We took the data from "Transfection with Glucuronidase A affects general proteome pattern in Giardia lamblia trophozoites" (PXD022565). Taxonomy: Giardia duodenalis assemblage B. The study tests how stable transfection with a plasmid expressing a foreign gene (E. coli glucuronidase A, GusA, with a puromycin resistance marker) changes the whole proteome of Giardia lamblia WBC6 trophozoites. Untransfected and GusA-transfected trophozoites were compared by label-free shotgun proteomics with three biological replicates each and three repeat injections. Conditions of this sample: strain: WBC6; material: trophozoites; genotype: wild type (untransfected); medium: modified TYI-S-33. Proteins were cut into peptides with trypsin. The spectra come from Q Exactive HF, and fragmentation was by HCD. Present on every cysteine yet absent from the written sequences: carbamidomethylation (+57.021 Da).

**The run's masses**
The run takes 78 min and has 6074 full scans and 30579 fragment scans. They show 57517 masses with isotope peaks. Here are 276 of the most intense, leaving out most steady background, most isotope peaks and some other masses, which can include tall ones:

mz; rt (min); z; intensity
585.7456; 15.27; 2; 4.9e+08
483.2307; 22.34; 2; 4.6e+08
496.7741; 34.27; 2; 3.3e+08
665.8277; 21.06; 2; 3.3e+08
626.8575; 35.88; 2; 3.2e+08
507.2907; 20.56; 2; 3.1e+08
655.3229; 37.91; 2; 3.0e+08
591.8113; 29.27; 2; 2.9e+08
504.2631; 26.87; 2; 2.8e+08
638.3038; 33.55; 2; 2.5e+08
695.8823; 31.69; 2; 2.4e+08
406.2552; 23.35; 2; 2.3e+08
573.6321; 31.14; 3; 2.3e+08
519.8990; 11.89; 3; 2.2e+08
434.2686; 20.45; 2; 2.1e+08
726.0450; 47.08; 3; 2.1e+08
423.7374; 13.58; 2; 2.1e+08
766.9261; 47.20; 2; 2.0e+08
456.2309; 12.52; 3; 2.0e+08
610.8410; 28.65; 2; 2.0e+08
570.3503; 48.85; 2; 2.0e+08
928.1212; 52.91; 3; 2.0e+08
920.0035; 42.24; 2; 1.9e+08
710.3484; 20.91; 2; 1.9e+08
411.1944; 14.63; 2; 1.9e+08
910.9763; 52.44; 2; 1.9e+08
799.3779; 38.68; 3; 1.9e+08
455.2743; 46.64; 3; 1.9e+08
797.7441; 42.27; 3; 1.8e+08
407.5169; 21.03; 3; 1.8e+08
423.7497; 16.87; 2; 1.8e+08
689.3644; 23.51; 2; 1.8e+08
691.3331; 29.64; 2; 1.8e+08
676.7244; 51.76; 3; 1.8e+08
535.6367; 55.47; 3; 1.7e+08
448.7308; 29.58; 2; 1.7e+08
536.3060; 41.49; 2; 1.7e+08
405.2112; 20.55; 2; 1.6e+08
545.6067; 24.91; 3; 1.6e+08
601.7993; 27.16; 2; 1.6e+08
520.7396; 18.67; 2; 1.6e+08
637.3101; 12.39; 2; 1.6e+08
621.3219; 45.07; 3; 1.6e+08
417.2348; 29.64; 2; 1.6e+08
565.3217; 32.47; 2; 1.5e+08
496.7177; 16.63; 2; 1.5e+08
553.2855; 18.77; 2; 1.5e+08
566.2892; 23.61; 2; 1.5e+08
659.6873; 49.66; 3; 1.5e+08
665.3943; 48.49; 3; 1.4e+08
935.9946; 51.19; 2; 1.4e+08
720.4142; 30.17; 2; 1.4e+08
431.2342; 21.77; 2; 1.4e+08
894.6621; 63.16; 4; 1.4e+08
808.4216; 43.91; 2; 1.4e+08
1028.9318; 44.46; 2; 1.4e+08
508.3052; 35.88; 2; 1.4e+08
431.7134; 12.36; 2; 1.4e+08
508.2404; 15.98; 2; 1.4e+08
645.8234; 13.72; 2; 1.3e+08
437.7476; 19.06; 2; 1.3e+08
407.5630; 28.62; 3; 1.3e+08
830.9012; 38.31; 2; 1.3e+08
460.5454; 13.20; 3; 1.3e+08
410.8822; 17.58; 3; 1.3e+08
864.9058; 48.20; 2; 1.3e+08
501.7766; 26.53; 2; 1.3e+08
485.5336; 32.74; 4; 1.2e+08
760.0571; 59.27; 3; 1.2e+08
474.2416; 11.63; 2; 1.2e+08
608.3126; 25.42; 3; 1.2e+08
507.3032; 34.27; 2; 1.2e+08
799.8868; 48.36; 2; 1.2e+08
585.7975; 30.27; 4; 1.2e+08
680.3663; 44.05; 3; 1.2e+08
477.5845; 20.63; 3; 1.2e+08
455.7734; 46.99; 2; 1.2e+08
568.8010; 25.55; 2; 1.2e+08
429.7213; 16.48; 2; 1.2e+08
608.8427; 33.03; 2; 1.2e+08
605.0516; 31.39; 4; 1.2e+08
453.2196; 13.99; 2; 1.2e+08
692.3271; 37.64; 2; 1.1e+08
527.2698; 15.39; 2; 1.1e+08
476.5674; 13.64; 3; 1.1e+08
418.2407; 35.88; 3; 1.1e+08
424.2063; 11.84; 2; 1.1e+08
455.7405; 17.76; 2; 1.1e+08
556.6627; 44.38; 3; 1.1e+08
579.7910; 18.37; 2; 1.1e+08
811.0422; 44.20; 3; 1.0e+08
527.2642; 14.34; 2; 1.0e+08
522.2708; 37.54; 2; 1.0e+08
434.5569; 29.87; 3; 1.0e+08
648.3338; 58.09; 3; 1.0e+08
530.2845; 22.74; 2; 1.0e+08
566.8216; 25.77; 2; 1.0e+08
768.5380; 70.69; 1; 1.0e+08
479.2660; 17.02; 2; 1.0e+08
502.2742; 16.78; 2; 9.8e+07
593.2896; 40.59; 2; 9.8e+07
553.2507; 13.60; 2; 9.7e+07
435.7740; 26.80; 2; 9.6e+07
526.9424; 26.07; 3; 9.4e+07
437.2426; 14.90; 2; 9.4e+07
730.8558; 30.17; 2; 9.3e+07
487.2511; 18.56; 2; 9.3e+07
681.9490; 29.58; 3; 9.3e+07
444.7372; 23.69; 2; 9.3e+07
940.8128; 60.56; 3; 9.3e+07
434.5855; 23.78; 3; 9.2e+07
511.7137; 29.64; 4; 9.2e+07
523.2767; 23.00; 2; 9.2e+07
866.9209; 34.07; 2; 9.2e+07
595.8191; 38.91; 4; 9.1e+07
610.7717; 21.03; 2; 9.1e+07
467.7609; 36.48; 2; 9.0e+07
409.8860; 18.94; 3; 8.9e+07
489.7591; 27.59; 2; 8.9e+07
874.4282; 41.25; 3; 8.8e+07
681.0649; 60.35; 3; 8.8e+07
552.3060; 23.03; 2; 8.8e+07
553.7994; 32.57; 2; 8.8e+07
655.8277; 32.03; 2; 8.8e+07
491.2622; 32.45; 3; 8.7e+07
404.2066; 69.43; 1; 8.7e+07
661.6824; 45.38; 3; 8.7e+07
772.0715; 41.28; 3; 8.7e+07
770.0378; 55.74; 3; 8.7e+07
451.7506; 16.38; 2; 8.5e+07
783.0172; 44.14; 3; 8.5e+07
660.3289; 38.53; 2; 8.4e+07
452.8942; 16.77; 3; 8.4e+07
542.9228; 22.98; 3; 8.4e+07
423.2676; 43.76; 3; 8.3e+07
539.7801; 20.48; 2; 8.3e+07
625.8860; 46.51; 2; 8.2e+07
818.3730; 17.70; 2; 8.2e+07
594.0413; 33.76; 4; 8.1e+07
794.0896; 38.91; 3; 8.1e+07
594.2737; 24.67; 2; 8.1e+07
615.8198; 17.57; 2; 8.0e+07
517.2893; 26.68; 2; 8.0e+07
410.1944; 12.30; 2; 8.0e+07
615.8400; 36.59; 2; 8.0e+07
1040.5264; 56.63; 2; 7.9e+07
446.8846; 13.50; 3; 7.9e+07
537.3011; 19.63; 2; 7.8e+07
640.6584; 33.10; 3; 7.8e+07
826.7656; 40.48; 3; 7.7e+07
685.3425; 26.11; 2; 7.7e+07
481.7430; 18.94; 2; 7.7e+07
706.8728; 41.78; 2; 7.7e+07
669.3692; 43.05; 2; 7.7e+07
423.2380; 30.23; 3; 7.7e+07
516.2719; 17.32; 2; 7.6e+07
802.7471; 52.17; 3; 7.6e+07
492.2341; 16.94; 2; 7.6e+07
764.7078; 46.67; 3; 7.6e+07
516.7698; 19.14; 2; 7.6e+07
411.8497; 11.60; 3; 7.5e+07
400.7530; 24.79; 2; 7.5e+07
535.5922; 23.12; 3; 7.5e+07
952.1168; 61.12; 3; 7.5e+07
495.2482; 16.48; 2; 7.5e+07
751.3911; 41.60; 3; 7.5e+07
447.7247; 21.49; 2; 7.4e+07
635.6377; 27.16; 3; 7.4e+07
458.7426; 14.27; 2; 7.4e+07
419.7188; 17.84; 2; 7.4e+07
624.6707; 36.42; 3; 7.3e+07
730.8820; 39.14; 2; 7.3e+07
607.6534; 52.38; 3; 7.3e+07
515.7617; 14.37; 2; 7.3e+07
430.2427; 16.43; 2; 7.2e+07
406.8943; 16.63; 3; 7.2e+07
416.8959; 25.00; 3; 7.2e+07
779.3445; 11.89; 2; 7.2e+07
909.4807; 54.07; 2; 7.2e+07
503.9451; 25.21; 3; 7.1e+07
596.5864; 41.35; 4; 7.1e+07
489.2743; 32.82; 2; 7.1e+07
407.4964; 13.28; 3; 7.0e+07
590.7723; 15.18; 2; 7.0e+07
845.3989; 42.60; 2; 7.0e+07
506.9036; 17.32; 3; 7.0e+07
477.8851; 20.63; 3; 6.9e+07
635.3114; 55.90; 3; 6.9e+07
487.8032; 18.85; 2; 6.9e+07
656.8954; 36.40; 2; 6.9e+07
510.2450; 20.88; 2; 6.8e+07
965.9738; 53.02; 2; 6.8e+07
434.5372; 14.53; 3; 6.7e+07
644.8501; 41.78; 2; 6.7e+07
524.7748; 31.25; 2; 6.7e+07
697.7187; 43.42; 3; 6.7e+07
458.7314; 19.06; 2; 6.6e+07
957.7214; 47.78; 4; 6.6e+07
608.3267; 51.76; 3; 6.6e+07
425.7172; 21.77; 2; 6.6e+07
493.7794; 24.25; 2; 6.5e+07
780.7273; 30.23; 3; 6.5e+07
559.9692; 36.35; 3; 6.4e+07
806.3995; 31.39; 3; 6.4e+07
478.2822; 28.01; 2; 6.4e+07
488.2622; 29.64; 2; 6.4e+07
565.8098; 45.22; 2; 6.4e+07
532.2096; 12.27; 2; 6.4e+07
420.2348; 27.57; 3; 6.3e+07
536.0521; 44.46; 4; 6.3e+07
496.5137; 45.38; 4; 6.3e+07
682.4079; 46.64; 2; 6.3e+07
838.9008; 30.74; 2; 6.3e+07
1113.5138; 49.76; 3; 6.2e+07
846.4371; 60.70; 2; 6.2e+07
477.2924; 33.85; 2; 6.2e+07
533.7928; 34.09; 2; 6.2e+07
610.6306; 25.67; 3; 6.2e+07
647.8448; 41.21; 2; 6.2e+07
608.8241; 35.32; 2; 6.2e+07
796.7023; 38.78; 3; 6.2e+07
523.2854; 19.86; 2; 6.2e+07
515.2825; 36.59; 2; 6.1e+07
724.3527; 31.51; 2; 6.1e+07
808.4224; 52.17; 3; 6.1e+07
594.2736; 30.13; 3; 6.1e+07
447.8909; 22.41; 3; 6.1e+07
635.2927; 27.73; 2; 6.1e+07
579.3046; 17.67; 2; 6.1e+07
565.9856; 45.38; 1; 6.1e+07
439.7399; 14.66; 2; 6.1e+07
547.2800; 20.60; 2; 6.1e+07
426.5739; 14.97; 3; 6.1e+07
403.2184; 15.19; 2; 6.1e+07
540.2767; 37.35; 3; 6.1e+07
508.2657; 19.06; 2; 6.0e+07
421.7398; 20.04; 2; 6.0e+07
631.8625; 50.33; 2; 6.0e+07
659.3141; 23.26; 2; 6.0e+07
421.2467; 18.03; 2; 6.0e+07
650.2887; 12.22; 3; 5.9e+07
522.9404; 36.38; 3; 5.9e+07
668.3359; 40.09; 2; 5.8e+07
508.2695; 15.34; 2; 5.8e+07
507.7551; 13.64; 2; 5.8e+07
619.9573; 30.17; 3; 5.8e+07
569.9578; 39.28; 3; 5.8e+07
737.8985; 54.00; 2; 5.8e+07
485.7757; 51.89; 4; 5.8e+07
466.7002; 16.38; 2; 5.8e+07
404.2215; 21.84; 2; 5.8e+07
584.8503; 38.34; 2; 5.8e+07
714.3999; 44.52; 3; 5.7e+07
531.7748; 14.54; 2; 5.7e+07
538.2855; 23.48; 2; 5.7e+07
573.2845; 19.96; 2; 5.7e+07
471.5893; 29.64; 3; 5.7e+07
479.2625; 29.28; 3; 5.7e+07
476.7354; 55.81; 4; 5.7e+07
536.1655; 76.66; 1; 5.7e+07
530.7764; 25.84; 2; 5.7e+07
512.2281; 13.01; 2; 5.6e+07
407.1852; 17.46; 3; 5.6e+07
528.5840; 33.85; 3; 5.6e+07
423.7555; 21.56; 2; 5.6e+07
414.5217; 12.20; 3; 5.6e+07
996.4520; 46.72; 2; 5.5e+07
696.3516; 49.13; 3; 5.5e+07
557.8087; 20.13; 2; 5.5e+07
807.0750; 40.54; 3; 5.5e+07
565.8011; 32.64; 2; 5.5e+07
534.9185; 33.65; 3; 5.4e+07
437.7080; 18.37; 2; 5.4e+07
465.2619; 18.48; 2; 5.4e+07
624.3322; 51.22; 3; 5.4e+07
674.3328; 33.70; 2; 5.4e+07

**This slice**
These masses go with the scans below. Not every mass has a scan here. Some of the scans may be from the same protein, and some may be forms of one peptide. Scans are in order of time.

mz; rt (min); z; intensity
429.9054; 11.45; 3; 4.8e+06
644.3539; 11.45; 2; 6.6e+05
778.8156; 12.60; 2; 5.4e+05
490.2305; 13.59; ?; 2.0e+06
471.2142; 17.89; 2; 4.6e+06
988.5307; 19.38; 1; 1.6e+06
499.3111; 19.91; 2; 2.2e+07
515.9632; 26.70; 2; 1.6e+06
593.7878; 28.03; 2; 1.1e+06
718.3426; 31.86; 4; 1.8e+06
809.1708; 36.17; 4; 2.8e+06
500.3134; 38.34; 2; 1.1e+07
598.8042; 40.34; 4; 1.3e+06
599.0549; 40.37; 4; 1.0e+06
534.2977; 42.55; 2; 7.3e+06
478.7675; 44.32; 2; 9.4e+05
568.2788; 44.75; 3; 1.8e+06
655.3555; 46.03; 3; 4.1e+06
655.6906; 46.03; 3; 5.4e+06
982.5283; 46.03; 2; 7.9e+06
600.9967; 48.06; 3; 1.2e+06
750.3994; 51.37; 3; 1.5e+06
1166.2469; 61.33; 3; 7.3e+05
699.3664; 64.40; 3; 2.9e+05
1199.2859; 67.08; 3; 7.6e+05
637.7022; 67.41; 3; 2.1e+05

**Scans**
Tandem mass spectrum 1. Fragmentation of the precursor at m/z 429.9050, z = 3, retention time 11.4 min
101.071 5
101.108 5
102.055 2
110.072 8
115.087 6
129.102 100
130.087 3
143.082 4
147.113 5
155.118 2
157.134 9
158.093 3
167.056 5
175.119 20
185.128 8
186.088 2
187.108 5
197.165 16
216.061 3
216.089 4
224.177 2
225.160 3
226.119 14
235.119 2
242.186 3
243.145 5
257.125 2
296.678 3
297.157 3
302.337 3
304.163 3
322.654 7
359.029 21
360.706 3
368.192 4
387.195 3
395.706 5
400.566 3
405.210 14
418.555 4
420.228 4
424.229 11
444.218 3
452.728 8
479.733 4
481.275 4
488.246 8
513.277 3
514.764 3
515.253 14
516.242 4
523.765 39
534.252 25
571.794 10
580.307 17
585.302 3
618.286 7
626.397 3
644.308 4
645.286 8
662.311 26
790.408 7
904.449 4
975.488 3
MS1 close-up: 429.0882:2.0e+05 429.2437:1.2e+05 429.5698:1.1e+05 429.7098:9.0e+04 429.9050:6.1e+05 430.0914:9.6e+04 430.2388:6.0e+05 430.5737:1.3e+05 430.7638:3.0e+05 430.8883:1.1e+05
Identified fragments:
y1 +R 175.119
y2 +E 304.163
y3 +T 405.210
y4 +E 534.252
y5 +Q 662.311
y6 +K 790.408
y6^2+ 395.706
y7 +N 904.449
y7^2+ 452.728
y8 +A 975.488
y8^2+ 488.246
y9^2+ +A 523.765
y10^2+ +I 580.307
b2 +KI 242.186
b6 626.397
y1-NH3 158.093
y3-H2O 387.195
y4-H2O 516.242
y5-NH3 645.286
y5-H2O^2+ 322.654
y7-NH3^2+ 444.218
y8-NH3^2+ 479.733
y9-H2O^2+ 514.764
y9-NH3^2+ 515.253
y10-NH3^2+ 571.794
b2-H2O 224.177
b2-NH3 225.160
b5-NH3 481.275
a1 101.108
parent-NH3^3+ 424.229
internal AA-CO 115.087
internal AA 143.082
internal IA-CO 157.134
internal IA 185.128
internal AN 186.088
internal NK 243.145
internal AAN 257.125
immonium Q 101.071
immonium E 102.055
Peptide: KIAANKQETER 0.99

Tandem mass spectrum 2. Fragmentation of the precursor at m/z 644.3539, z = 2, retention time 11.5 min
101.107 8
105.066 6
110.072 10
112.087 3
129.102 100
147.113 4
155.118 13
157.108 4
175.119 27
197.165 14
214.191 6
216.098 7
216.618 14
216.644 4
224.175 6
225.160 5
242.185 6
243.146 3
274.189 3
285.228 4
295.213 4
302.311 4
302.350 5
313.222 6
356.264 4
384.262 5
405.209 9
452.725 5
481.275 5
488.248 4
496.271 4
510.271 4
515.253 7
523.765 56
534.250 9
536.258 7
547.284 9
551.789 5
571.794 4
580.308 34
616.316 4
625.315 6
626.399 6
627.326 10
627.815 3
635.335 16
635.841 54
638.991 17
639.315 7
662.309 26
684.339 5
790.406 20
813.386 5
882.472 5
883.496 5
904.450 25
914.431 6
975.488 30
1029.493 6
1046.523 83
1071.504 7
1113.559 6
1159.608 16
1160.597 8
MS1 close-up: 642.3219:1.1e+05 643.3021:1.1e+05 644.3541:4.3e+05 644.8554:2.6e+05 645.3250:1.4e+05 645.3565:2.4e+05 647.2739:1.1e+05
The same neutral mass as scan 1, in a different charge state and at about the same time. The peaks in common include scan 1's y5, y6, y7, y7^2+, y8, y8^2+, y9^2+ and y10^2+.
Identified fragments:
y1 +R 175.119
y3 +TE 405.209
y4 +E 534.250
y5 +Q 662.309
y6 +K 790.406
y7 +N 904.450
y7^2+ 452.725
y8 +A 975.488
y8^2+ 488.248
y9 +A 1046.523
y9^2+ 523.765
y10 +I 1159.608
y10^2+ 580.308
b2 +KI 242.185
b3 +A 313.222
b4 +A 384.262
b6 +NK 626.399
b8 +QE 883.496
y1-H2O 157.108
y9-NH3 1029.493
y9-NH3^2+ 515.253
y10-NH3^2+ 571.794
b2-H2O 224.175
b2-NH3 225.160
b3-H2O 295.213
b5-NH3 481.275
a1 101.107
a2 214.191
a3 285.228
a4 356.264
parent-NH3^2+ 635.841
internal NK 243.146
immonium R-NH3 112.087
Peptide: KIAANKQETER 0.99

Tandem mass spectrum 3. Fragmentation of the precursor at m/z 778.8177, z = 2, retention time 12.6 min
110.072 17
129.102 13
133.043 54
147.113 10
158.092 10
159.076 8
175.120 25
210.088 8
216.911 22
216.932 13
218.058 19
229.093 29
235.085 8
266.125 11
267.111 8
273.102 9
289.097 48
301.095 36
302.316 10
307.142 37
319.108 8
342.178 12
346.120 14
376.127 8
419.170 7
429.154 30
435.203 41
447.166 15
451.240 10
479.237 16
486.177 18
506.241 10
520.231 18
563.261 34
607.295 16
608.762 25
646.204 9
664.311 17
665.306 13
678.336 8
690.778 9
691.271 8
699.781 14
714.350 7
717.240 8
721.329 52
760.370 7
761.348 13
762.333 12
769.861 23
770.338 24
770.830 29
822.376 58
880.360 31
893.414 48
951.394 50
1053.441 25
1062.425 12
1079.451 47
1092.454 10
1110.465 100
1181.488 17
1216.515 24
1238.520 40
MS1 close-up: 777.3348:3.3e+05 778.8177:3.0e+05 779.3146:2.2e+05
Identified fragments:
y1 +K 147.113
y2 +C 307.142
y4 +GA 435.203
y5 +A 506.241
y6 +G 563.261
y7 +T 664.311
y8 +G 721.329
y9 +T 822.376
y10 +A 893.414
y11 +C 1053.441
y12 +G 1110.465
y13 +A 1181.488
y14 +G 1238.520
y15^2+ +C 699.781
b2 +GT 159.076
b3 +C 319.108
b4 +G 376.127
b5 +A 447.166
y1-H2O 129.102
y12-H2O 1092.454
y15-H2O^2+ 690.778
y15-NH3^2+ 691.271
b3-H2O 301.095
b5-H2O 429.154
b6-H2O 486.177
b7-H2O 646.204
b8-H2O 717.240
a5 419.170
internal CG 218.058
internal CGA 289.097
internal CGAG 346.120
immonium C(cam) 133.043
Peptide: GTCGAGCATGTGAGACK 0.99
Probable co-eluting peptide: NNLHQAGSTDQCGR (2+, m/z 779.34): y1 175.120, b2 229.093, b3 342.178, b4 479.237, y4 520.231, b5 607.295, y8 880.360, y9 951.394, y10 1079.451, y11 1216.515

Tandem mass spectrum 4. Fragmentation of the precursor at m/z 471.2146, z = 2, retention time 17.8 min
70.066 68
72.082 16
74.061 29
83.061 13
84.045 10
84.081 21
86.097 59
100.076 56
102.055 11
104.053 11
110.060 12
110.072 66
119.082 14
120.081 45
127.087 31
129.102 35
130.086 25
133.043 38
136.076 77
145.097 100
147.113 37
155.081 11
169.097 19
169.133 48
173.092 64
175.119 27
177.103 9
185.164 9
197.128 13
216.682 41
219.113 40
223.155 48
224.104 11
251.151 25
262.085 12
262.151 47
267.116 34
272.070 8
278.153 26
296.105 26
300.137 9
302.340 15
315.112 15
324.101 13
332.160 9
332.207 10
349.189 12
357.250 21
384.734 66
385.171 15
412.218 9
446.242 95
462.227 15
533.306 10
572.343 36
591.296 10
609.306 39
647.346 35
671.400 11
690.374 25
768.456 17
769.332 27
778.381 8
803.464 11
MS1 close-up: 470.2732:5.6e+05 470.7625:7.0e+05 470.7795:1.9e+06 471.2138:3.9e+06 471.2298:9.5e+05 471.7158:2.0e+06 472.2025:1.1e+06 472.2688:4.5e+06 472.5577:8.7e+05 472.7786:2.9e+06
Identified fragments:
y1 +K 147.113
y2 +M 278.153
y3 +A 349.189
y4 +P 446.242
y5 +Y 609.306
y6 +C 769.332
y6^2+ 385.171
b2 +AT 173.092
y1-H2O 129.102
y1-NH3 130.086
y3-NH3 332.160
b2-H2O 155.081
b3-H2O 315.112
a2 145.097
internal PAM 300.137
immonium P 70.066
immonium T 74.061
immonium K-NH3 84.081
immonium M 104.053
immonium C(cam) 133.043
immonium Y 136.076
Peptide: ATCYPAMK 0.99

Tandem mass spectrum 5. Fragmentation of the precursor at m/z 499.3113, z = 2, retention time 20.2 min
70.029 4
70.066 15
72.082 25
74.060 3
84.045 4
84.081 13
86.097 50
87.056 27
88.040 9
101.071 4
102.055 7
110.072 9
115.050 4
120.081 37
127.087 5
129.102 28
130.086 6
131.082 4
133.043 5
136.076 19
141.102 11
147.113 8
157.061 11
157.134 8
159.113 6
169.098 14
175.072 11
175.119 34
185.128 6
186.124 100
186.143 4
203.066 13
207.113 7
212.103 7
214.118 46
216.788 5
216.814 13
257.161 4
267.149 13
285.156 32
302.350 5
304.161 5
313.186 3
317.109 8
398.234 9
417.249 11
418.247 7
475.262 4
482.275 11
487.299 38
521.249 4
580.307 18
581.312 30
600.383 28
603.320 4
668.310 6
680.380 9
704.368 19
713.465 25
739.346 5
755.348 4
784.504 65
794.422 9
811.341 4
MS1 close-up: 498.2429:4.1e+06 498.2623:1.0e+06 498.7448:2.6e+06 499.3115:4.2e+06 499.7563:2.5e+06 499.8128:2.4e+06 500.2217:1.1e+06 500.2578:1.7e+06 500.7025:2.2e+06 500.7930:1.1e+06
Identified fragments:
y1 +R 175.119
y4 +PSK 487.299
y5 +I 600.383
y6 +I 713.465
y7 +A 784.504
b2 +NV 214.118
b3 +A 285.156
a1 87.056
a2 186.124
a3 257.161
internal AI-CO 157.134
internal AI 185.128
internal PSK 313.186
immonium P 70.066
immonium V 72.082
immonium K-NH3 84.081
immonium L/I 86.097
Peptide: NVAIIPSKR 0.75

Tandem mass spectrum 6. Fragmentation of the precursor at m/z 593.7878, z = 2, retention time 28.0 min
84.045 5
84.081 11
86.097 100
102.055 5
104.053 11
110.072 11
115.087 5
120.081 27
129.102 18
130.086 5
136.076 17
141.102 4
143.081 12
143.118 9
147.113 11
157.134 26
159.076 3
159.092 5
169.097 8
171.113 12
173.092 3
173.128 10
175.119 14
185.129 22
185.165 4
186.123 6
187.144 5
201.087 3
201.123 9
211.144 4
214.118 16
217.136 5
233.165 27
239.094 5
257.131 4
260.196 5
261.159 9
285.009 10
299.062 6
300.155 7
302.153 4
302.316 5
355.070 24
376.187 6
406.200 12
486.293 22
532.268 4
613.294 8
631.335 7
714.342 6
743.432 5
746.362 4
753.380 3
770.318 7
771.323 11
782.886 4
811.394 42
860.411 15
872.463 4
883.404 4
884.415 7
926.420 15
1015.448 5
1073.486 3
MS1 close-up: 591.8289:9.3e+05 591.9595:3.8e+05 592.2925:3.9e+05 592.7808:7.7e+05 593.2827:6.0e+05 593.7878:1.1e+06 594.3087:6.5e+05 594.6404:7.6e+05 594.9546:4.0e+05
Identified fragments:
y1 +R 175.119
y5 613.294
y6 +T 714.342
y7 +P 811.394
y7^2+ 406.200
y8 +D 926.420
y9 +F 1073.486
b2 +IF 261.159
b3 +D 376.187
a2 233.165
immonium L/I 86.097
immonium F 120.081
immonium Y 136.076
Peptide: IFDPTSTSYR 0.99

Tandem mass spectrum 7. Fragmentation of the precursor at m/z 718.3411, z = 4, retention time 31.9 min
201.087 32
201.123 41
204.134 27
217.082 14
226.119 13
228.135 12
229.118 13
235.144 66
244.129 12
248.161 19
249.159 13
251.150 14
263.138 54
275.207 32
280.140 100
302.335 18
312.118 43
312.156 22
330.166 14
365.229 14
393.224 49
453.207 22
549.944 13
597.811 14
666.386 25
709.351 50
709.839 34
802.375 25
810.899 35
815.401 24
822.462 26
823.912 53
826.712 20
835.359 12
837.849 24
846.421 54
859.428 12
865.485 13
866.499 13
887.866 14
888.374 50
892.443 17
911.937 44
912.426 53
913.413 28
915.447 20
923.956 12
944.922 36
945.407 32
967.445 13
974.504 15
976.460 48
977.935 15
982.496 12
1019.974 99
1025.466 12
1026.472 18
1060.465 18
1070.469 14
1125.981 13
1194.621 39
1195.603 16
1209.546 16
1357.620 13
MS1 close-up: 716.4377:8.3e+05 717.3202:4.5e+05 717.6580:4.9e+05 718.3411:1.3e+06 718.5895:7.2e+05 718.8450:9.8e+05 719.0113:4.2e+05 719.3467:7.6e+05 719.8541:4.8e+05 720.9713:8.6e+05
Identified fragments:
y2 +KK 275.207
y5 +YLD 666.386
y7 +GV 822.462
y8 +C 982.496
y12 1357.620
y12^3+ 453.207
y19^2+ 1070.469
y22^3+ +PIQ 826.712
b3 +AAH 280.140
b4 +I 393.224
b18^2+ 944.922
y20-NH3^2+ 1125.981
a4 365.229
Peptide: AAHIPIQDACEGHLGCGTCGVYLDKK 0.90
From: Ferredoxin/ 2Fe-2s (QR46_0765, A0A132NYS1)

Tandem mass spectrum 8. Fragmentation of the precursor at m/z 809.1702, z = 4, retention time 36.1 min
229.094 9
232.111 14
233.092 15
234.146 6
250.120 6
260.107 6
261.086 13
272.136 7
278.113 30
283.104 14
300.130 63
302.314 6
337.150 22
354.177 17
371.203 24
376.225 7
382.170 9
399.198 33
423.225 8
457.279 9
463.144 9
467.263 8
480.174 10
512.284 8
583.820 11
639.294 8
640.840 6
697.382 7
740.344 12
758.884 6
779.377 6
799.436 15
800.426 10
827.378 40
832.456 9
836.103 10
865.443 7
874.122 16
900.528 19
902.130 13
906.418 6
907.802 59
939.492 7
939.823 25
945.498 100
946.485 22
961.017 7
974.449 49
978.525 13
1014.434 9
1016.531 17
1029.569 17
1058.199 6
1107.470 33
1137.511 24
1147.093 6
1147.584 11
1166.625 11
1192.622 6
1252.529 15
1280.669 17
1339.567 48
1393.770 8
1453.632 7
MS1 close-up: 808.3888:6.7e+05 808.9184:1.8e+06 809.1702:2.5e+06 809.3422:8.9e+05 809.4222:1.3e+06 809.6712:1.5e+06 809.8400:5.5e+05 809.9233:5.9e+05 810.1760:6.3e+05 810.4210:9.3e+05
Identified fragments: none
Peptide: none found
Part of the spectrum fits: YNSDYFSTSEFEK (2+, m/z 808.84): b2 278.113, y3 423.225, b4 480.174, y5 639.294, y6 740.344, y7 827.378, y8 974.449, y9 1137.511, y10 1252.529, y11 1339.567

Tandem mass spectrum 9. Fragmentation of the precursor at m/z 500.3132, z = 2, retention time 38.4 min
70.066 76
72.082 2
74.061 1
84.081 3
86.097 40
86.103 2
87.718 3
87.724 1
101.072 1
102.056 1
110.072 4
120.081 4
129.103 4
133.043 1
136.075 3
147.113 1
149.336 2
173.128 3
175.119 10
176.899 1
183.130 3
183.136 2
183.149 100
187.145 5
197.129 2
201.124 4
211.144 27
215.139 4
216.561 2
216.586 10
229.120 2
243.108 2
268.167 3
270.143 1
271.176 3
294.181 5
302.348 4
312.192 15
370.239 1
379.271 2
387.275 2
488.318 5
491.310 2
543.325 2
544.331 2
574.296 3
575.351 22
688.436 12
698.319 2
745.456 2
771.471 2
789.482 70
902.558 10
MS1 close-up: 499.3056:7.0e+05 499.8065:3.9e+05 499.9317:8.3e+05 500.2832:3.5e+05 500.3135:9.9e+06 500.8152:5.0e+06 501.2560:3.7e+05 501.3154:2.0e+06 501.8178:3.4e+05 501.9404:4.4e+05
Identified fragments:
y1 +R 175.119
y3 +VL 387.275
y4 +T 488.318
y5 +S 575.351
y6 +I 688.436
y7 +T 789.482
b2 +PI 211.144
b3 +T 312.192
y2-NH3 271.176
y7-H2O 771.471
b3-H2O 294.181
a2 183.149
parent-H2O^2+ 491.310
internal IS-CO 173.128
internal IT-CO 187.145
internal IT-H2O 197.129
internal IS 201.124
internal IT 215.139
immonium P 70.066
immonium V 72.082
immonium T 74.061
immonium L/I 86.097
Peptide: PITISTVLR 0.99

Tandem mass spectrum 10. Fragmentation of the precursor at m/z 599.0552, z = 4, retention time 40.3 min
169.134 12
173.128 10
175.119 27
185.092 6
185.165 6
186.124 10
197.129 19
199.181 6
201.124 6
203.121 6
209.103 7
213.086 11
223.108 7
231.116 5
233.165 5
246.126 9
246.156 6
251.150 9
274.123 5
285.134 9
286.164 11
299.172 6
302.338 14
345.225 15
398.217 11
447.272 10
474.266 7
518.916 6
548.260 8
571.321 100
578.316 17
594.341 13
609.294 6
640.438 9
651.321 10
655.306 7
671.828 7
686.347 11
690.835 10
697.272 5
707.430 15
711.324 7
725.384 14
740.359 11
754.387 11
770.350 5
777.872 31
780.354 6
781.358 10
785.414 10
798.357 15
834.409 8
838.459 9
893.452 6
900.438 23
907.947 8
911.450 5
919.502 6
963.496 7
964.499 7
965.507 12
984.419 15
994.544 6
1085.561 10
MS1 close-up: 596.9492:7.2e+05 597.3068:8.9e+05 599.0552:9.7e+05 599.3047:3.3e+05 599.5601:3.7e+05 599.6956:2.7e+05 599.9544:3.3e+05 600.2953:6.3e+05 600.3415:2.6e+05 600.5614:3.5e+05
Identified fragments:
y1 +R 175.119
y2 +A 246.156
y3 +V 345.225
y4 +E 474.266
y5 +P 571.321
y5^2+ 286.164
y6 +D 686.347
y7 +V 785.414
y8 +D 900.438
y10 +GK 1085.561
y12^2+ +EQ 671.828
y14^2+ +PD 777.872
y14^3+ 518.916
y15^2+ +L 834.409
y16^2+ +F 907.947
y17^3+ +H 651.321
y20^3+ +PVI 754.387
b5 578.316
b6 +F 725.384
b7 +L 838.459
b16^2+ 911.450
internal PV-CO 169.134
internal PD-CO 185.092
internal GK 186.124
internal PV 197.129
internal PD 213.086
internal IH 251.150
internal HF 285.134
internal IHF 398.217
internal PVIH 447.272
internal PVIHF 594.341
internal PDEQGK 655.306
Peptide: MPVIHFLPDEQGKDVDPEVAR picked at isotope +1 0.99

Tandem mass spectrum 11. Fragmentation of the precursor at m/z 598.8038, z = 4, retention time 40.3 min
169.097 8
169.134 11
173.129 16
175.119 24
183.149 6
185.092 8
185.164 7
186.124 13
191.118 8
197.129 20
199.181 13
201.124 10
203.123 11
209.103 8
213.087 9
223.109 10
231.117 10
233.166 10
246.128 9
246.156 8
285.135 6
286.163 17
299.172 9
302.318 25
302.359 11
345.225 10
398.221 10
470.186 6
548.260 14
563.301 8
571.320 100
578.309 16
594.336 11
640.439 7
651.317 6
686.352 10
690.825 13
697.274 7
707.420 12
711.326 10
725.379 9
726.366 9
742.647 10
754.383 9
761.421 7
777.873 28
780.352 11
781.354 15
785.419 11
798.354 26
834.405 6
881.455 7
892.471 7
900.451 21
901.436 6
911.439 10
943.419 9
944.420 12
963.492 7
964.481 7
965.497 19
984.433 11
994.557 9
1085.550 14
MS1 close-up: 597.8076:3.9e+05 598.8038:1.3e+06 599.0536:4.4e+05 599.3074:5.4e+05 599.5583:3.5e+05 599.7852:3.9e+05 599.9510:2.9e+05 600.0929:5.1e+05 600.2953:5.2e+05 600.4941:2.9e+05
Identified fragments:
y1 +R 175.119
y2 +A 246.156
y3 +V 345.225
y5 +PE 571.320
y5^2+ 286.163
y6 +D 686.352
y7 +V 785.419
y8 +D 900.451
y10 +GK 1085.550
y14^2+ 777.873
y15^2+ +L 834.405
y17^3+ +HF 651.317
y20^3+ +PVI 754.383
b5 578.309
b6 +F 725.379
b16^2+ 911.439
internal IHF 398.221
internal PDEQ 470.186
internal PVIHF 594.336
internal PVIHFL 707.420
Peptide: MPVIHFLPDEQGKDVDPEVAR 0.99

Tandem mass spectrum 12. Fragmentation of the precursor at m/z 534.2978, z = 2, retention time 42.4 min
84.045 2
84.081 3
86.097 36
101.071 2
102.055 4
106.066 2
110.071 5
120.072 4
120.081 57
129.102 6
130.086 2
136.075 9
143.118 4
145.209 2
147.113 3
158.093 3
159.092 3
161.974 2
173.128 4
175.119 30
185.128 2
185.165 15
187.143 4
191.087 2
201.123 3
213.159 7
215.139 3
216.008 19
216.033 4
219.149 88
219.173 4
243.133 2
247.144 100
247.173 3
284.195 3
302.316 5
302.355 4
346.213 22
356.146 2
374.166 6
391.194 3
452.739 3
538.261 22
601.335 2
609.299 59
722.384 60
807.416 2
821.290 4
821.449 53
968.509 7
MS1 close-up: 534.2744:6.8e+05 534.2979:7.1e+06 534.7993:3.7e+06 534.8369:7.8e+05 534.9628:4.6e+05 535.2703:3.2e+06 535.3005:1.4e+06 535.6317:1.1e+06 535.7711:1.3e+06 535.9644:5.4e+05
Identified fragments:
y1 +R 175.119
y3 +TD 391.194
y4 +F 538.261
y5 +A 609.299
y6 +I 722.384
y7 +V 821.449
b2 +VF 247.144
b3 +V 346.213
y1-NH3 158.093
y3-NH3 374.166
a2 219.149
internal IA 185.128
internal VI-CO 185.165
internal VI 213.159
internal VIA 284.195
immonium L/I 86.097
immonium F 120.081
Peptide: VFVIAFTDR 0.99

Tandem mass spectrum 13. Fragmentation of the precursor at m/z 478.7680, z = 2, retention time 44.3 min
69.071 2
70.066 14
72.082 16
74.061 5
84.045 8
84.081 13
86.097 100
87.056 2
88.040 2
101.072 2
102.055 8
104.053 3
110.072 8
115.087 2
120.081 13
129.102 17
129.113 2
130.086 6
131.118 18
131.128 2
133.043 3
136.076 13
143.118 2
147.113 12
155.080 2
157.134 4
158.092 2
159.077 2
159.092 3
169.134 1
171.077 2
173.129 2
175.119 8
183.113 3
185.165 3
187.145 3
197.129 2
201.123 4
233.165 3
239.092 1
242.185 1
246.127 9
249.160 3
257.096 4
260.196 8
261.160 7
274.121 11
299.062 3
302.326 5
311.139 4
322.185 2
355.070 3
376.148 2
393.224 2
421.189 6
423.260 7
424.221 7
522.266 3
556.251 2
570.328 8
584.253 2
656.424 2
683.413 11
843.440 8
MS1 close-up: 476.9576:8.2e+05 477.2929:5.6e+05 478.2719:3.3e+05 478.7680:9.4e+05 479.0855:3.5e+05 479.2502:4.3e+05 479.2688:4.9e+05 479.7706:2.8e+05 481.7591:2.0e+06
Identified fragments:
y1 +K 147.113
y2 +L 260.196
y3 +Y 423.260
y4 +F 570.328
y5 +L 683.413
y6 +C 843.440
b2 +LC 274.121
y1-H2O 129.102
y1-NH3 130.086
y2-H2O 242.185
a2 246.127
internal LF-CO 233.165
internal LF 261.160
internal FY 311.139
internal CLF 421.189
internal LFY 424.221
internal CLFY 584.253
immonium K-NH3 84.081
immonium L/I 86.097
immonium F 120.081
immonium C(cam) 133.043
immonium Y 136.076
Peptide: LCLFYLK 0.99

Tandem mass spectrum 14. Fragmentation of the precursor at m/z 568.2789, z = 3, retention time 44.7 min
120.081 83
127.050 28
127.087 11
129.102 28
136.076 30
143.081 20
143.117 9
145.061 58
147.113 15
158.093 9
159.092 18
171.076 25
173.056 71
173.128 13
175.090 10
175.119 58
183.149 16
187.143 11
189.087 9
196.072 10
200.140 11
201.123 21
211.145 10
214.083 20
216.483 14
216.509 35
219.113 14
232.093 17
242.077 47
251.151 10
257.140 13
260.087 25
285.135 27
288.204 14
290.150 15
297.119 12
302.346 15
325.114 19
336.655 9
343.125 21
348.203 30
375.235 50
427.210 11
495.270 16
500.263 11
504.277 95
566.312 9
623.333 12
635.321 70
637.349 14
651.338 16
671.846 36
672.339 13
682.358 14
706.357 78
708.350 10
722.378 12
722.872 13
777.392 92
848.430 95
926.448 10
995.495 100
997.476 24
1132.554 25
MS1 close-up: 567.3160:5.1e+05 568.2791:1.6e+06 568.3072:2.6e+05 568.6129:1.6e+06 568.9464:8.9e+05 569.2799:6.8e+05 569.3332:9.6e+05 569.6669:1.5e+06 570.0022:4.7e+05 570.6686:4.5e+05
Identified fragments:
y1 +R 175.119
y2 +L 288.204
y3 +S 375.235
y4 +E 504.277
y5 +M 635.321
y6 +A 706.357
y7 +A 777.392
y8 +A 848.430
y9 +F 995.495
y10 +H 1132.554
y11^2+ +L 623.333
y12^2+ +P 671.846
y13^2+ +T 722.378
b2 +DG 173.056
b3 +S 260.087
b9 926.448
b10 +A 997.476
y1-NH3 158.093
b3-H2O 242.077
b4-H2O 343.125
a2 145.061
a3 232.093
internal AA 143.081
internal ST-H2O 171.076
internal SL-CO 173.128
internal PL-CO 183.149
internal ST 189.087
internal SL 201.123
internal PL 211.145
internal FA 219.113
internal LH 251.151
internal HF-CO 257.140
internal HF 285.135
internal FAA 290.150
internal PLH 348.203
internal HFAA 427.210
internal PLHF 495.270
internal PLHFA 566.312
internal PLHFAA 637.349
immonium F 120.081
Peptide: DGSTPLHFAAAMESLR 0.99

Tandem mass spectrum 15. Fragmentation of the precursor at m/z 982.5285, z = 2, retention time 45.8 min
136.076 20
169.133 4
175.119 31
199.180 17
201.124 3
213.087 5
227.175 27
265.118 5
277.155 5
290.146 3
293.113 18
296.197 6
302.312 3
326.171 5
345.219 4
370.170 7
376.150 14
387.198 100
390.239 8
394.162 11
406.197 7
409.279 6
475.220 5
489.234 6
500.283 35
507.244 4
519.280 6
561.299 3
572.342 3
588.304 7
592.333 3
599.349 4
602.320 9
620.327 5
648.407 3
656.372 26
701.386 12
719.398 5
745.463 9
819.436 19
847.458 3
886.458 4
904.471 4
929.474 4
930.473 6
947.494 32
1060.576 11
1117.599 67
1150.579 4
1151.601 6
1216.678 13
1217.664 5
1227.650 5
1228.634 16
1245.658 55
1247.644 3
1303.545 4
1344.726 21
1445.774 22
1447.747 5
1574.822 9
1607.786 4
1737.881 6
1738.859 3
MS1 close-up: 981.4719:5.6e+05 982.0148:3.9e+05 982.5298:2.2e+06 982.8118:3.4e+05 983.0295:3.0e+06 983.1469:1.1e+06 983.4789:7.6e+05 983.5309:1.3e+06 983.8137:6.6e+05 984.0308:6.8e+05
Identified fragments:
y1 +R 175.119
y2 +D 290.146
y3 +P 387.198
y4 +I 500.283
y5 +V 599.349
y6 +G 656.372
y7 +Y 819.436
y8 +Q 947.494
y9 +I 1060.576
y10 +G 1117.599
y11 +Q 1245.658
y12 +V 1344.726
y13 +T 1445.774
y14 +E 1574.822
y15 +Y 1737.881
b2 +LL 227.175
b3 +Y 390.239
b4 +E 519.280
b5 +T 620.327
b6 +V 719.398
b7 +Q 847.458
b8 +G 904.471
y3-NH3 370.170
y8-NH3 930.473
y11-H2O 1227.650
y11-NH3 1228.634
b5-H2O 602.320
b6-H2O 701.386
b8-H2O 886.458
b13-NH3 1447.747
a2 199.180
a5 592.333
internal TV 201.124
internal PD 213.087
internal YE-CO 265.118
internal LY 277.155
internal YE 293.113
internal IPD 326.171
internal YET-H2O 376.150
internal YET 394.162
internal LYE 406.197
internal LYET 507.244
immonium Y 136.076
Peptide: LLYETVQGIQYGVIPDR 0.99

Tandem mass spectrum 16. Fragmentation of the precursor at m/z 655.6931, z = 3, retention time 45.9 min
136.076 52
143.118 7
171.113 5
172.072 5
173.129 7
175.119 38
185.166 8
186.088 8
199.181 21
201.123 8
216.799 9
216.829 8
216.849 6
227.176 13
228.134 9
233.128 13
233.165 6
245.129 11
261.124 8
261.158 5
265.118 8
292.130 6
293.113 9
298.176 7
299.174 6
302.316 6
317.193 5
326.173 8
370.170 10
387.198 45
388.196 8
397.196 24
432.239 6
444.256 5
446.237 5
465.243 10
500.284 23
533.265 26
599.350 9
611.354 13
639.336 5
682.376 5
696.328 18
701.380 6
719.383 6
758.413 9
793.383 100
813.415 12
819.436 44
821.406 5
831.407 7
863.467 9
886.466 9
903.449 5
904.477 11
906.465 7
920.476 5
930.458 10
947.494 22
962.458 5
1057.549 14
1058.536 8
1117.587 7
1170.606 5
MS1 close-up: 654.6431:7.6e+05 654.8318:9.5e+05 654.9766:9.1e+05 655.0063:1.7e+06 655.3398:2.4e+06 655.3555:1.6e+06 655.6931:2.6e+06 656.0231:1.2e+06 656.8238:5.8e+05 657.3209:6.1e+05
Identified fragments:
y1 +R 175.119
y3 +PD 387.198
y4 +I 500.284
y5 +V 599.350
y7 +YG 819.436
y8 +Q 947.494
y10 +GI 1117.587
b2 +LL 227.176
b8 904.477
y3-NH3 370.170
y8-NH3 930.458
y8-H2O^2+ 465.243
b6-H2O 701.380
b8-H2O 886.466
a2 199.181
internal GI-CO 143.118
internal GI 171.113
internal TV-CO 173.129
internal QG 186.088
internal TV 201.123
internal VQ 228.134
internal YE-CO 265.118
internal QY 292.130
internal YE 293.113
internal IPD 326.173
immonium Y 136.076
Peptide: LLYETVQGIQYGVIPDR picked at isotope +1 0.90

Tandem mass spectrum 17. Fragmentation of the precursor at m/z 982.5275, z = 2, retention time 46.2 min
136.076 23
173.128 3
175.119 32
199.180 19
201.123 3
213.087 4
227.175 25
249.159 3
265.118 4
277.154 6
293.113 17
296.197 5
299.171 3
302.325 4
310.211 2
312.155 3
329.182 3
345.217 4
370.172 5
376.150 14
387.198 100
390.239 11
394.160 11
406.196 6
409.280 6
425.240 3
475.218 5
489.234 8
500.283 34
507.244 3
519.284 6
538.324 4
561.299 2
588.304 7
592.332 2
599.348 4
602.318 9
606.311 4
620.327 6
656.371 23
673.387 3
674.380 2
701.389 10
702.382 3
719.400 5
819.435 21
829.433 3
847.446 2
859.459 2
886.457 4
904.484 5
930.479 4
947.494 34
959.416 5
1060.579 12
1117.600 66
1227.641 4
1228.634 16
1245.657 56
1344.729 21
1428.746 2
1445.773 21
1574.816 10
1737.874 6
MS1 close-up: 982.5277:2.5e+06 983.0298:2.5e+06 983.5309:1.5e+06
The same precursor as scan 15 and at about the same time. The peaks in common include scan 15's y8, y9, y10, y11, y12, y13, y14 and y15.
Identified fragments:
y1 +R 175.119
y3 +PD 387.198
y4 +I 500.283
y5 +V 599.348
y6 +G 656.371
y7 +Y 819.435
y8 +Q 947.494
y9 +I 1060.579
y10 +G 1117.600
y11 +Q 1245.657
y12 +V 1344.729
y13 +T 1445.773
y14 +E 1574.816
y15 +Y 1737.874
b2 +LL 227.175
b3 +Y 390.239
b4 +E 519.284
b5 +T 620.327
b6 +V 719.400
b8 +QG 904.484
y3-NH3 370.172
y11-H2O 1227.641
y11-NH3 1228.634
y13-NH3 1428.746
b5-H2O 602.318
b6-H2O 701.389
a2 199.180
a5 592.332
internal TV-CO 173.128
internal TV 201.123
internal PD 213.087
internal LY-CO 249.159
internal YE-CO 265.118
internal LY 277.154
internal YE 293.113
internal QGI 299.171
internal VIP 310.211
internal TVQ 329.182
internal YET-H2O 376.150
internal YET 394.160
internal LYE 406.196
internal VIPD 425.240
internal LYET 507.244
immonium Y 136.076
Peptide: LLYETVQGIQYGVIPDR 0.99

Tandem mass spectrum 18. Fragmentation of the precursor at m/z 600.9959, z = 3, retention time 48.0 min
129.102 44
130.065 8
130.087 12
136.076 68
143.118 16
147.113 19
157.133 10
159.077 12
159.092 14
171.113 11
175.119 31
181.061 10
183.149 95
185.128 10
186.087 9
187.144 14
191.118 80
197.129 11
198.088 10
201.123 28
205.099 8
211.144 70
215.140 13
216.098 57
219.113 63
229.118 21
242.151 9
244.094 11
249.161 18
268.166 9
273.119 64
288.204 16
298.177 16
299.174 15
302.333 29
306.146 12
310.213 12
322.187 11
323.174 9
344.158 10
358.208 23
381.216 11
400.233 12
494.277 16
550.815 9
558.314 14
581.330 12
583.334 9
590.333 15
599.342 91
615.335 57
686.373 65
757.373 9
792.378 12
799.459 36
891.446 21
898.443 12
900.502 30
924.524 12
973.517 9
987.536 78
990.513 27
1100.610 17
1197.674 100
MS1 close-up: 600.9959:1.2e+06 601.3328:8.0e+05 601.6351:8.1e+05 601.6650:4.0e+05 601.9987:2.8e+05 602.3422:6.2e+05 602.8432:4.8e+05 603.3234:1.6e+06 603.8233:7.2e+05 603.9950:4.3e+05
Identified fragments:
y1 +R 175.119
y2 +F 322.187
y4 +HV 558.314
y5 +G 615.335
y6 +A 686.373
y7 +L 799.459
y7^2+ 400.233
y8 +T 900.502
y9 +S 987.536
y9^2+ 494.277
y10 +L 1100.610
y10^2+ 550.815
y11 +P 1197.674
y11^2+ 599.342
b2 +FA 219.113
b3 +S 306.146
y11-H2O^2+ 590.333
a2 191.118
internal GI-CO 143.118
internal LA-CO 157.133
internal AS 159.077
internal GI 171.113
internal IP-CO 183.149
internal LA 185.128
internal QG 186.087
internal TL-CO 187.144
internal TL-H2O 197.129
internal SQ-H2O 198.088
internal LS 201.123
internal IP 211.144
internal TL 215.140
internal SQ 216.098
internal LAG 242.151
internal GIP 268.166
internal SQG 273.119
internal PLS 298.177
internal QGI 299.174
internal ASQG 344.158
Peptide: FASQGIPLSTLAGHVFR 0.99

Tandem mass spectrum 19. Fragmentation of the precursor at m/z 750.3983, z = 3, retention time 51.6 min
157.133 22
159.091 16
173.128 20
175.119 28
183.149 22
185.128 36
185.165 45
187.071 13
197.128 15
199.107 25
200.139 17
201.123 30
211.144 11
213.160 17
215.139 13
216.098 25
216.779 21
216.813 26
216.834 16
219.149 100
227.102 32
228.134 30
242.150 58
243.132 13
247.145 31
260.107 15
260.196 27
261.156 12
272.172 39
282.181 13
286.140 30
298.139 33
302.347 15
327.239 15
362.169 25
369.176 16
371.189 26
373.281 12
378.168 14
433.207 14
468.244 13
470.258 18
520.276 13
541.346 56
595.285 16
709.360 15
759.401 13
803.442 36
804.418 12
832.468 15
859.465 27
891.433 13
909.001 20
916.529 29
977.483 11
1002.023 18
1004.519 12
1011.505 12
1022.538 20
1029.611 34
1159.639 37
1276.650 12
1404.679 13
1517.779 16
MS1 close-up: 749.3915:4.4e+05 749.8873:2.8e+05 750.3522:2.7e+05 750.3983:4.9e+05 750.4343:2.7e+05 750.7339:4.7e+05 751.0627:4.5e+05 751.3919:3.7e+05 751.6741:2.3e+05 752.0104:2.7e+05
Identified fragments:
y2 +LK 260.196
y3 +I 373.281
y7 803.442
y11 1276.650
y13 +IQ 1517.779
y13^2+ 759.401
y15^2+ +TV 859.465
y16^2+ +V 909.001
y18^2+ +DA 1002.023
b2 +FV 247.145
b3 +D 362.169
b4 +A 433.207
a2 219.149
internal VDA 286.140
Peptide: FVDAVTVIQDETKTDVDILK 0.90

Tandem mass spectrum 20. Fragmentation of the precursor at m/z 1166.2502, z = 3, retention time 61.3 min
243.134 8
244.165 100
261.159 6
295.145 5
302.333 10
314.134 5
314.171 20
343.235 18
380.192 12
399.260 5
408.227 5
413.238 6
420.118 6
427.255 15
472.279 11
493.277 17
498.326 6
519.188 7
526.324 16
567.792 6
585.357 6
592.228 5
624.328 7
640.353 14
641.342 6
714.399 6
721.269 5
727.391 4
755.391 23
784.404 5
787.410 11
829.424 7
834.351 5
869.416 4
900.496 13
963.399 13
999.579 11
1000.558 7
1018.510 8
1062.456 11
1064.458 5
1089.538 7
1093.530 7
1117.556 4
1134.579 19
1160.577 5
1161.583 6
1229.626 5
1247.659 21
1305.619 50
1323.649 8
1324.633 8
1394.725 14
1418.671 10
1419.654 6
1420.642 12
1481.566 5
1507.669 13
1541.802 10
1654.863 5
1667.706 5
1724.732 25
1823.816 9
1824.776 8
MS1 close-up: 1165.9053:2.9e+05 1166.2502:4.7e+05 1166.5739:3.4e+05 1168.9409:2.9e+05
Identified fragments: none
Peptide: no confident match

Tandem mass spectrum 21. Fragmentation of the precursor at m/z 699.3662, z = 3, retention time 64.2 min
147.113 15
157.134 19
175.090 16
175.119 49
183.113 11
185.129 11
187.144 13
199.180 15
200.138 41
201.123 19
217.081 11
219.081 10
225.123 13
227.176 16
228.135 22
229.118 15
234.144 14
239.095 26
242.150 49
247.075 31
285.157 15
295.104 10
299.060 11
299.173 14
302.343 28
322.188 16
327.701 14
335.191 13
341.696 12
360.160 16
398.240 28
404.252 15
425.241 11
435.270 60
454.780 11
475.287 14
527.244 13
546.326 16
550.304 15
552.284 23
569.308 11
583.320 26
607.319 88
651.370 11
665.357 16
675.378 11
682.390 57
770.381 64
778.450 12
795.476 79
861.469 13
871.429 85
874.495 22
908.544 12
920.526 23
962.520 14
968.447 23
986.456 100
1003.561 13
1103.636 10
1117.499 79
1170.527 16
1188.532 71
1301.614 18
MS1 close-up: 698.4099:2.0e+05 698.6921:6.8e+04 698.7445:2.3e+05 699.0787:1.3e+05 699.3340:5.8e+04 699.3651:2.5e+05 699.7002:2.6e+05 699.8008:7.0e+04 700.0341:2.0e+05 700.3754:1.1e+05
Identified fragments:
y1 +R 175.119
y2 +F 322.188
y3 +L 435.270
y4 +D 550.304
y5 +G 607.319
y6 +Y 770.381
y7 +T 871.429
y8 +D 986.456
y9 +M 1117.499
y10 +A 1188.532
y11 +I 1301.614
b2 +IQ 242.150
b4 +VG 398.240
b6 +QG 583.320
b7 +V 682.390
b8 +L 795.476
b9 +I 908.544
y8-H2O 968.447
y10-H2O 1170.527
b2-NH3 225.123
b7-NH3 665.357
b8-NH3 778.450
internal IA-CO 157.134
internal IA 185.129
internal QV-CO 200.138
internal DL-CO 201.123
internal DT 217.081
internal MD-CO 219.081
internal QV 228.135
internal DL 229.118
internal MD 247.075
internal QVG 285.157
Peptide: IQVGQGVLIAMDTYGDLFR 0.99
Probable co-eluting peptide: LLGMHVIGLSVVTNLAAGLSK (3+, m/z 698.41): y1 147.113, b2 227.176, y2 234.144, y4 404.252, y5 475.287, y6 546.326, y9 874.495

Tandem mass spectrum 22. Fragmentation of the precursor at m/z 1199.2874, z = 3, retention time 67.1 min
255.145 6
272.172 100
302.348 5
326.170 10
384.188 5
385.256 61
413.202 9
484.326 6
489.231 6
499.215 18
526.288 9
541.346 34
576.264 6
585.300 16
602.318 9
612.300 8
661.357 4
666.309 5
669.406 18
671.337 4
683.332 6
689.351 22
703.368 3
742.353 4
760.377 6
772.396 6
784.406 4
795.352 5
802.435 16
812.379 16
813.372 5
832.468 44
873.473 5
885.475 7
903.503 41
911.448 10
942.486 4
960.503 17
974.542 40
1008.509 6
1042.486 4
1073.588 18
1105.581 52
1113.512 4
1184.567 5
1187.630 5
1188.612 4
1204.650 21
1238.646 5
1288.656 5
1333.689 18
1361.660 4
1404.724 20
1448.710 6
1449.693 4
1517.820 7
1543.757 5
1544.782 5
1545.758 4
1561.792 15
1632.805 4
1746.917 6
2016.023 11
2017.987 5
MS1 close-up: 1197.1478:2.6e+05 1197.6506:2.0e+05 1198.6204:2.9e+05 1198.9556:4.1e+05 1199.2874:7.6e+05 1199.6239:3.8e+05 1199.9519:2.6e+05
Identified fragments:
y2 +PR 272.172
y3 +I 385.256
y4 +V 484.326
y5 +G 541.346
y6 +Q 669.406
y7 +Y 832.468
y8 +A 903.503
y9 +A 974.542
y10 +M 1105.581
y11 +V 1204.650
y12 +E 1333.689
y13 +A 1404.724
y14 +L 1517.820
b4 413.202
b5 +I 526.288
b6 +Y 689.351
b7 +I 802.435
b9 +TG 960.503
b10 +I 1073.588
b11 +N 1187.630
b13 +TC 1448.710
b14 +I 1561.792
y2-NH3 255.145
b6-H2O 671.337
b8-H2O 885.475
b9-H2O 942.486
a6 661.357
internal PDI 326.170
internal PDIY 489.231
internal PDIYI 602.318
internal PDIYIT 703.368
Peptide: ISPDIYITGINTCIP[Oxidation]TANDLAEVMAAYQGVIPR picked at isotope +3 0.90

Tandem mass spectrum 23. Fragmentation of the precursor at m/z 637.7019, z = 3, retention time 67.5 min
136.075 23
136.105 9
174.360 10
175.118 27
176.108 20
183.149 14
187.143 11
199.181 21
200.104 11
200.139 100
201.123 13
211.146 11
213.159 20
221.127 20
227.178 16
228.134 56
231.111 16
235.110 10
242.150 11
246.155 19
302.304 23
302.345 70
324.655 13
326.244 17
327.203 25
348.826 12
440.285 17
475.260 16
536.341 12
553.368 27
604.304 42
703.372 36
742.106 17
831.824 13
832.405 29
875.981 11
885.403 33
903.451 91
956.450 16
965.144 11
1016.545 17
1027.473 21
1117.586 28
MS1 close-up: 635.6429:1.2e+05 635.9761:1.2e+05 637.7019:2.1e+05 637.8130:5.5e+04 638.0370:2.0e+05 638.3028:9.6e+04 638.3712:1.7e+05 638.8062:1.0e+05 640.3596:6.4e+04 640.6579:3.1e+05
Identified fragments:
y1 +R 175.118
y2 +A 246.155
y4 +QT 475.260
y5 +E 604.304
y6 +V 703.372
y7 +E 832.405
y8 +A 903.451
y9 +I 1016.545
y10 +T 1117.586
b2 +NI 228.134
b3 +V 327.203
b4 +L 440.285
b5 +L 553.368
b5-NH3 536.341
a2 200.139
internal IV 213.159
internal IQ 242.150
internal IVL 326.244
Peptide: NIVLLIQTIAEVEQTAR 0.99

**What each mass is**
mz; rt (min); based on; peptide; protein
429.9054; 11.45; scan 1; KIAANKQETER; -
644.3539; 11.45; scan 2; KIAANKQETER; -
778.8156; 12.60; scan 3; GTCGAGCATGTGAGACK; -
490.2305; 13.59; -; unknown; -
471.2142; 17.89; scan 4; ATCYPAMK; -
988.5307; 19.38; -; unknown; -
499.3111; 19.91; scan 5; NVAIIPSKR (uncertain); -
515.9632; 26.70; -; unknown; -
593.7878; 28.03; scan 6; IFDPTSTSYR; -
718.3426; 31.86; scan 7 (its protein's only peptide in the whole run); AAHIPIQDACEGHLGCGTCGVYLDKK; Ferredoxin/ 2Fe-2s (A0A132NYS1) (rests on one peptide)
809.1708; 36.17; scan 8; unknown; -
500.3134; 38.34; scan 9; PITISTVLR; -
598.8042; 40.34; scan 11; MPVIHFLPDEQGKDVDPEVAR; -
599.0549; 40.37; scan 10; MPVIHFLPDEQGKDVDPEVAR picked at isotope +1; -
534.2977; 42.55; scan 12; VFVIAFTDR; -
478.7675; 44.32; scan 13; LCLFYLK; -
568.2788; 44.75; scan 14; DGSTPLHFAAAMESLR; -
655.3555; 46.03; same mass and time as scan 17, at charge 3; LLYETVQGIQYGVIPDR; -
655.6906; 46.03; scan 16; LLYETVQGIQYGVIPDR picked at isotope +1; -
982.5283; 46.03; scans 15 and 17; LLYETVQGIQYGVIPDR; -
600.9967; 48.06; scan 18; FASQGIPLSTLAGHVFR; -
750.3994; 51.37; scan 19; FVDAVTVIQDETKTDVDILK; -
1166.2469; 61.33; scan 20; unknown; -
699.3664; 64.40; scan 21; IQVGQGVLIAMDTYGDLFR; -
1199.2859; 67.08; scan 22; ISPDIYITGINTCIP[Oxidation]TANDLAEVMAAYQGVIPR picked at isotope +3; -
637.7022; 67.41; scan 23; NIVLLIQTIAEVEQTAR; -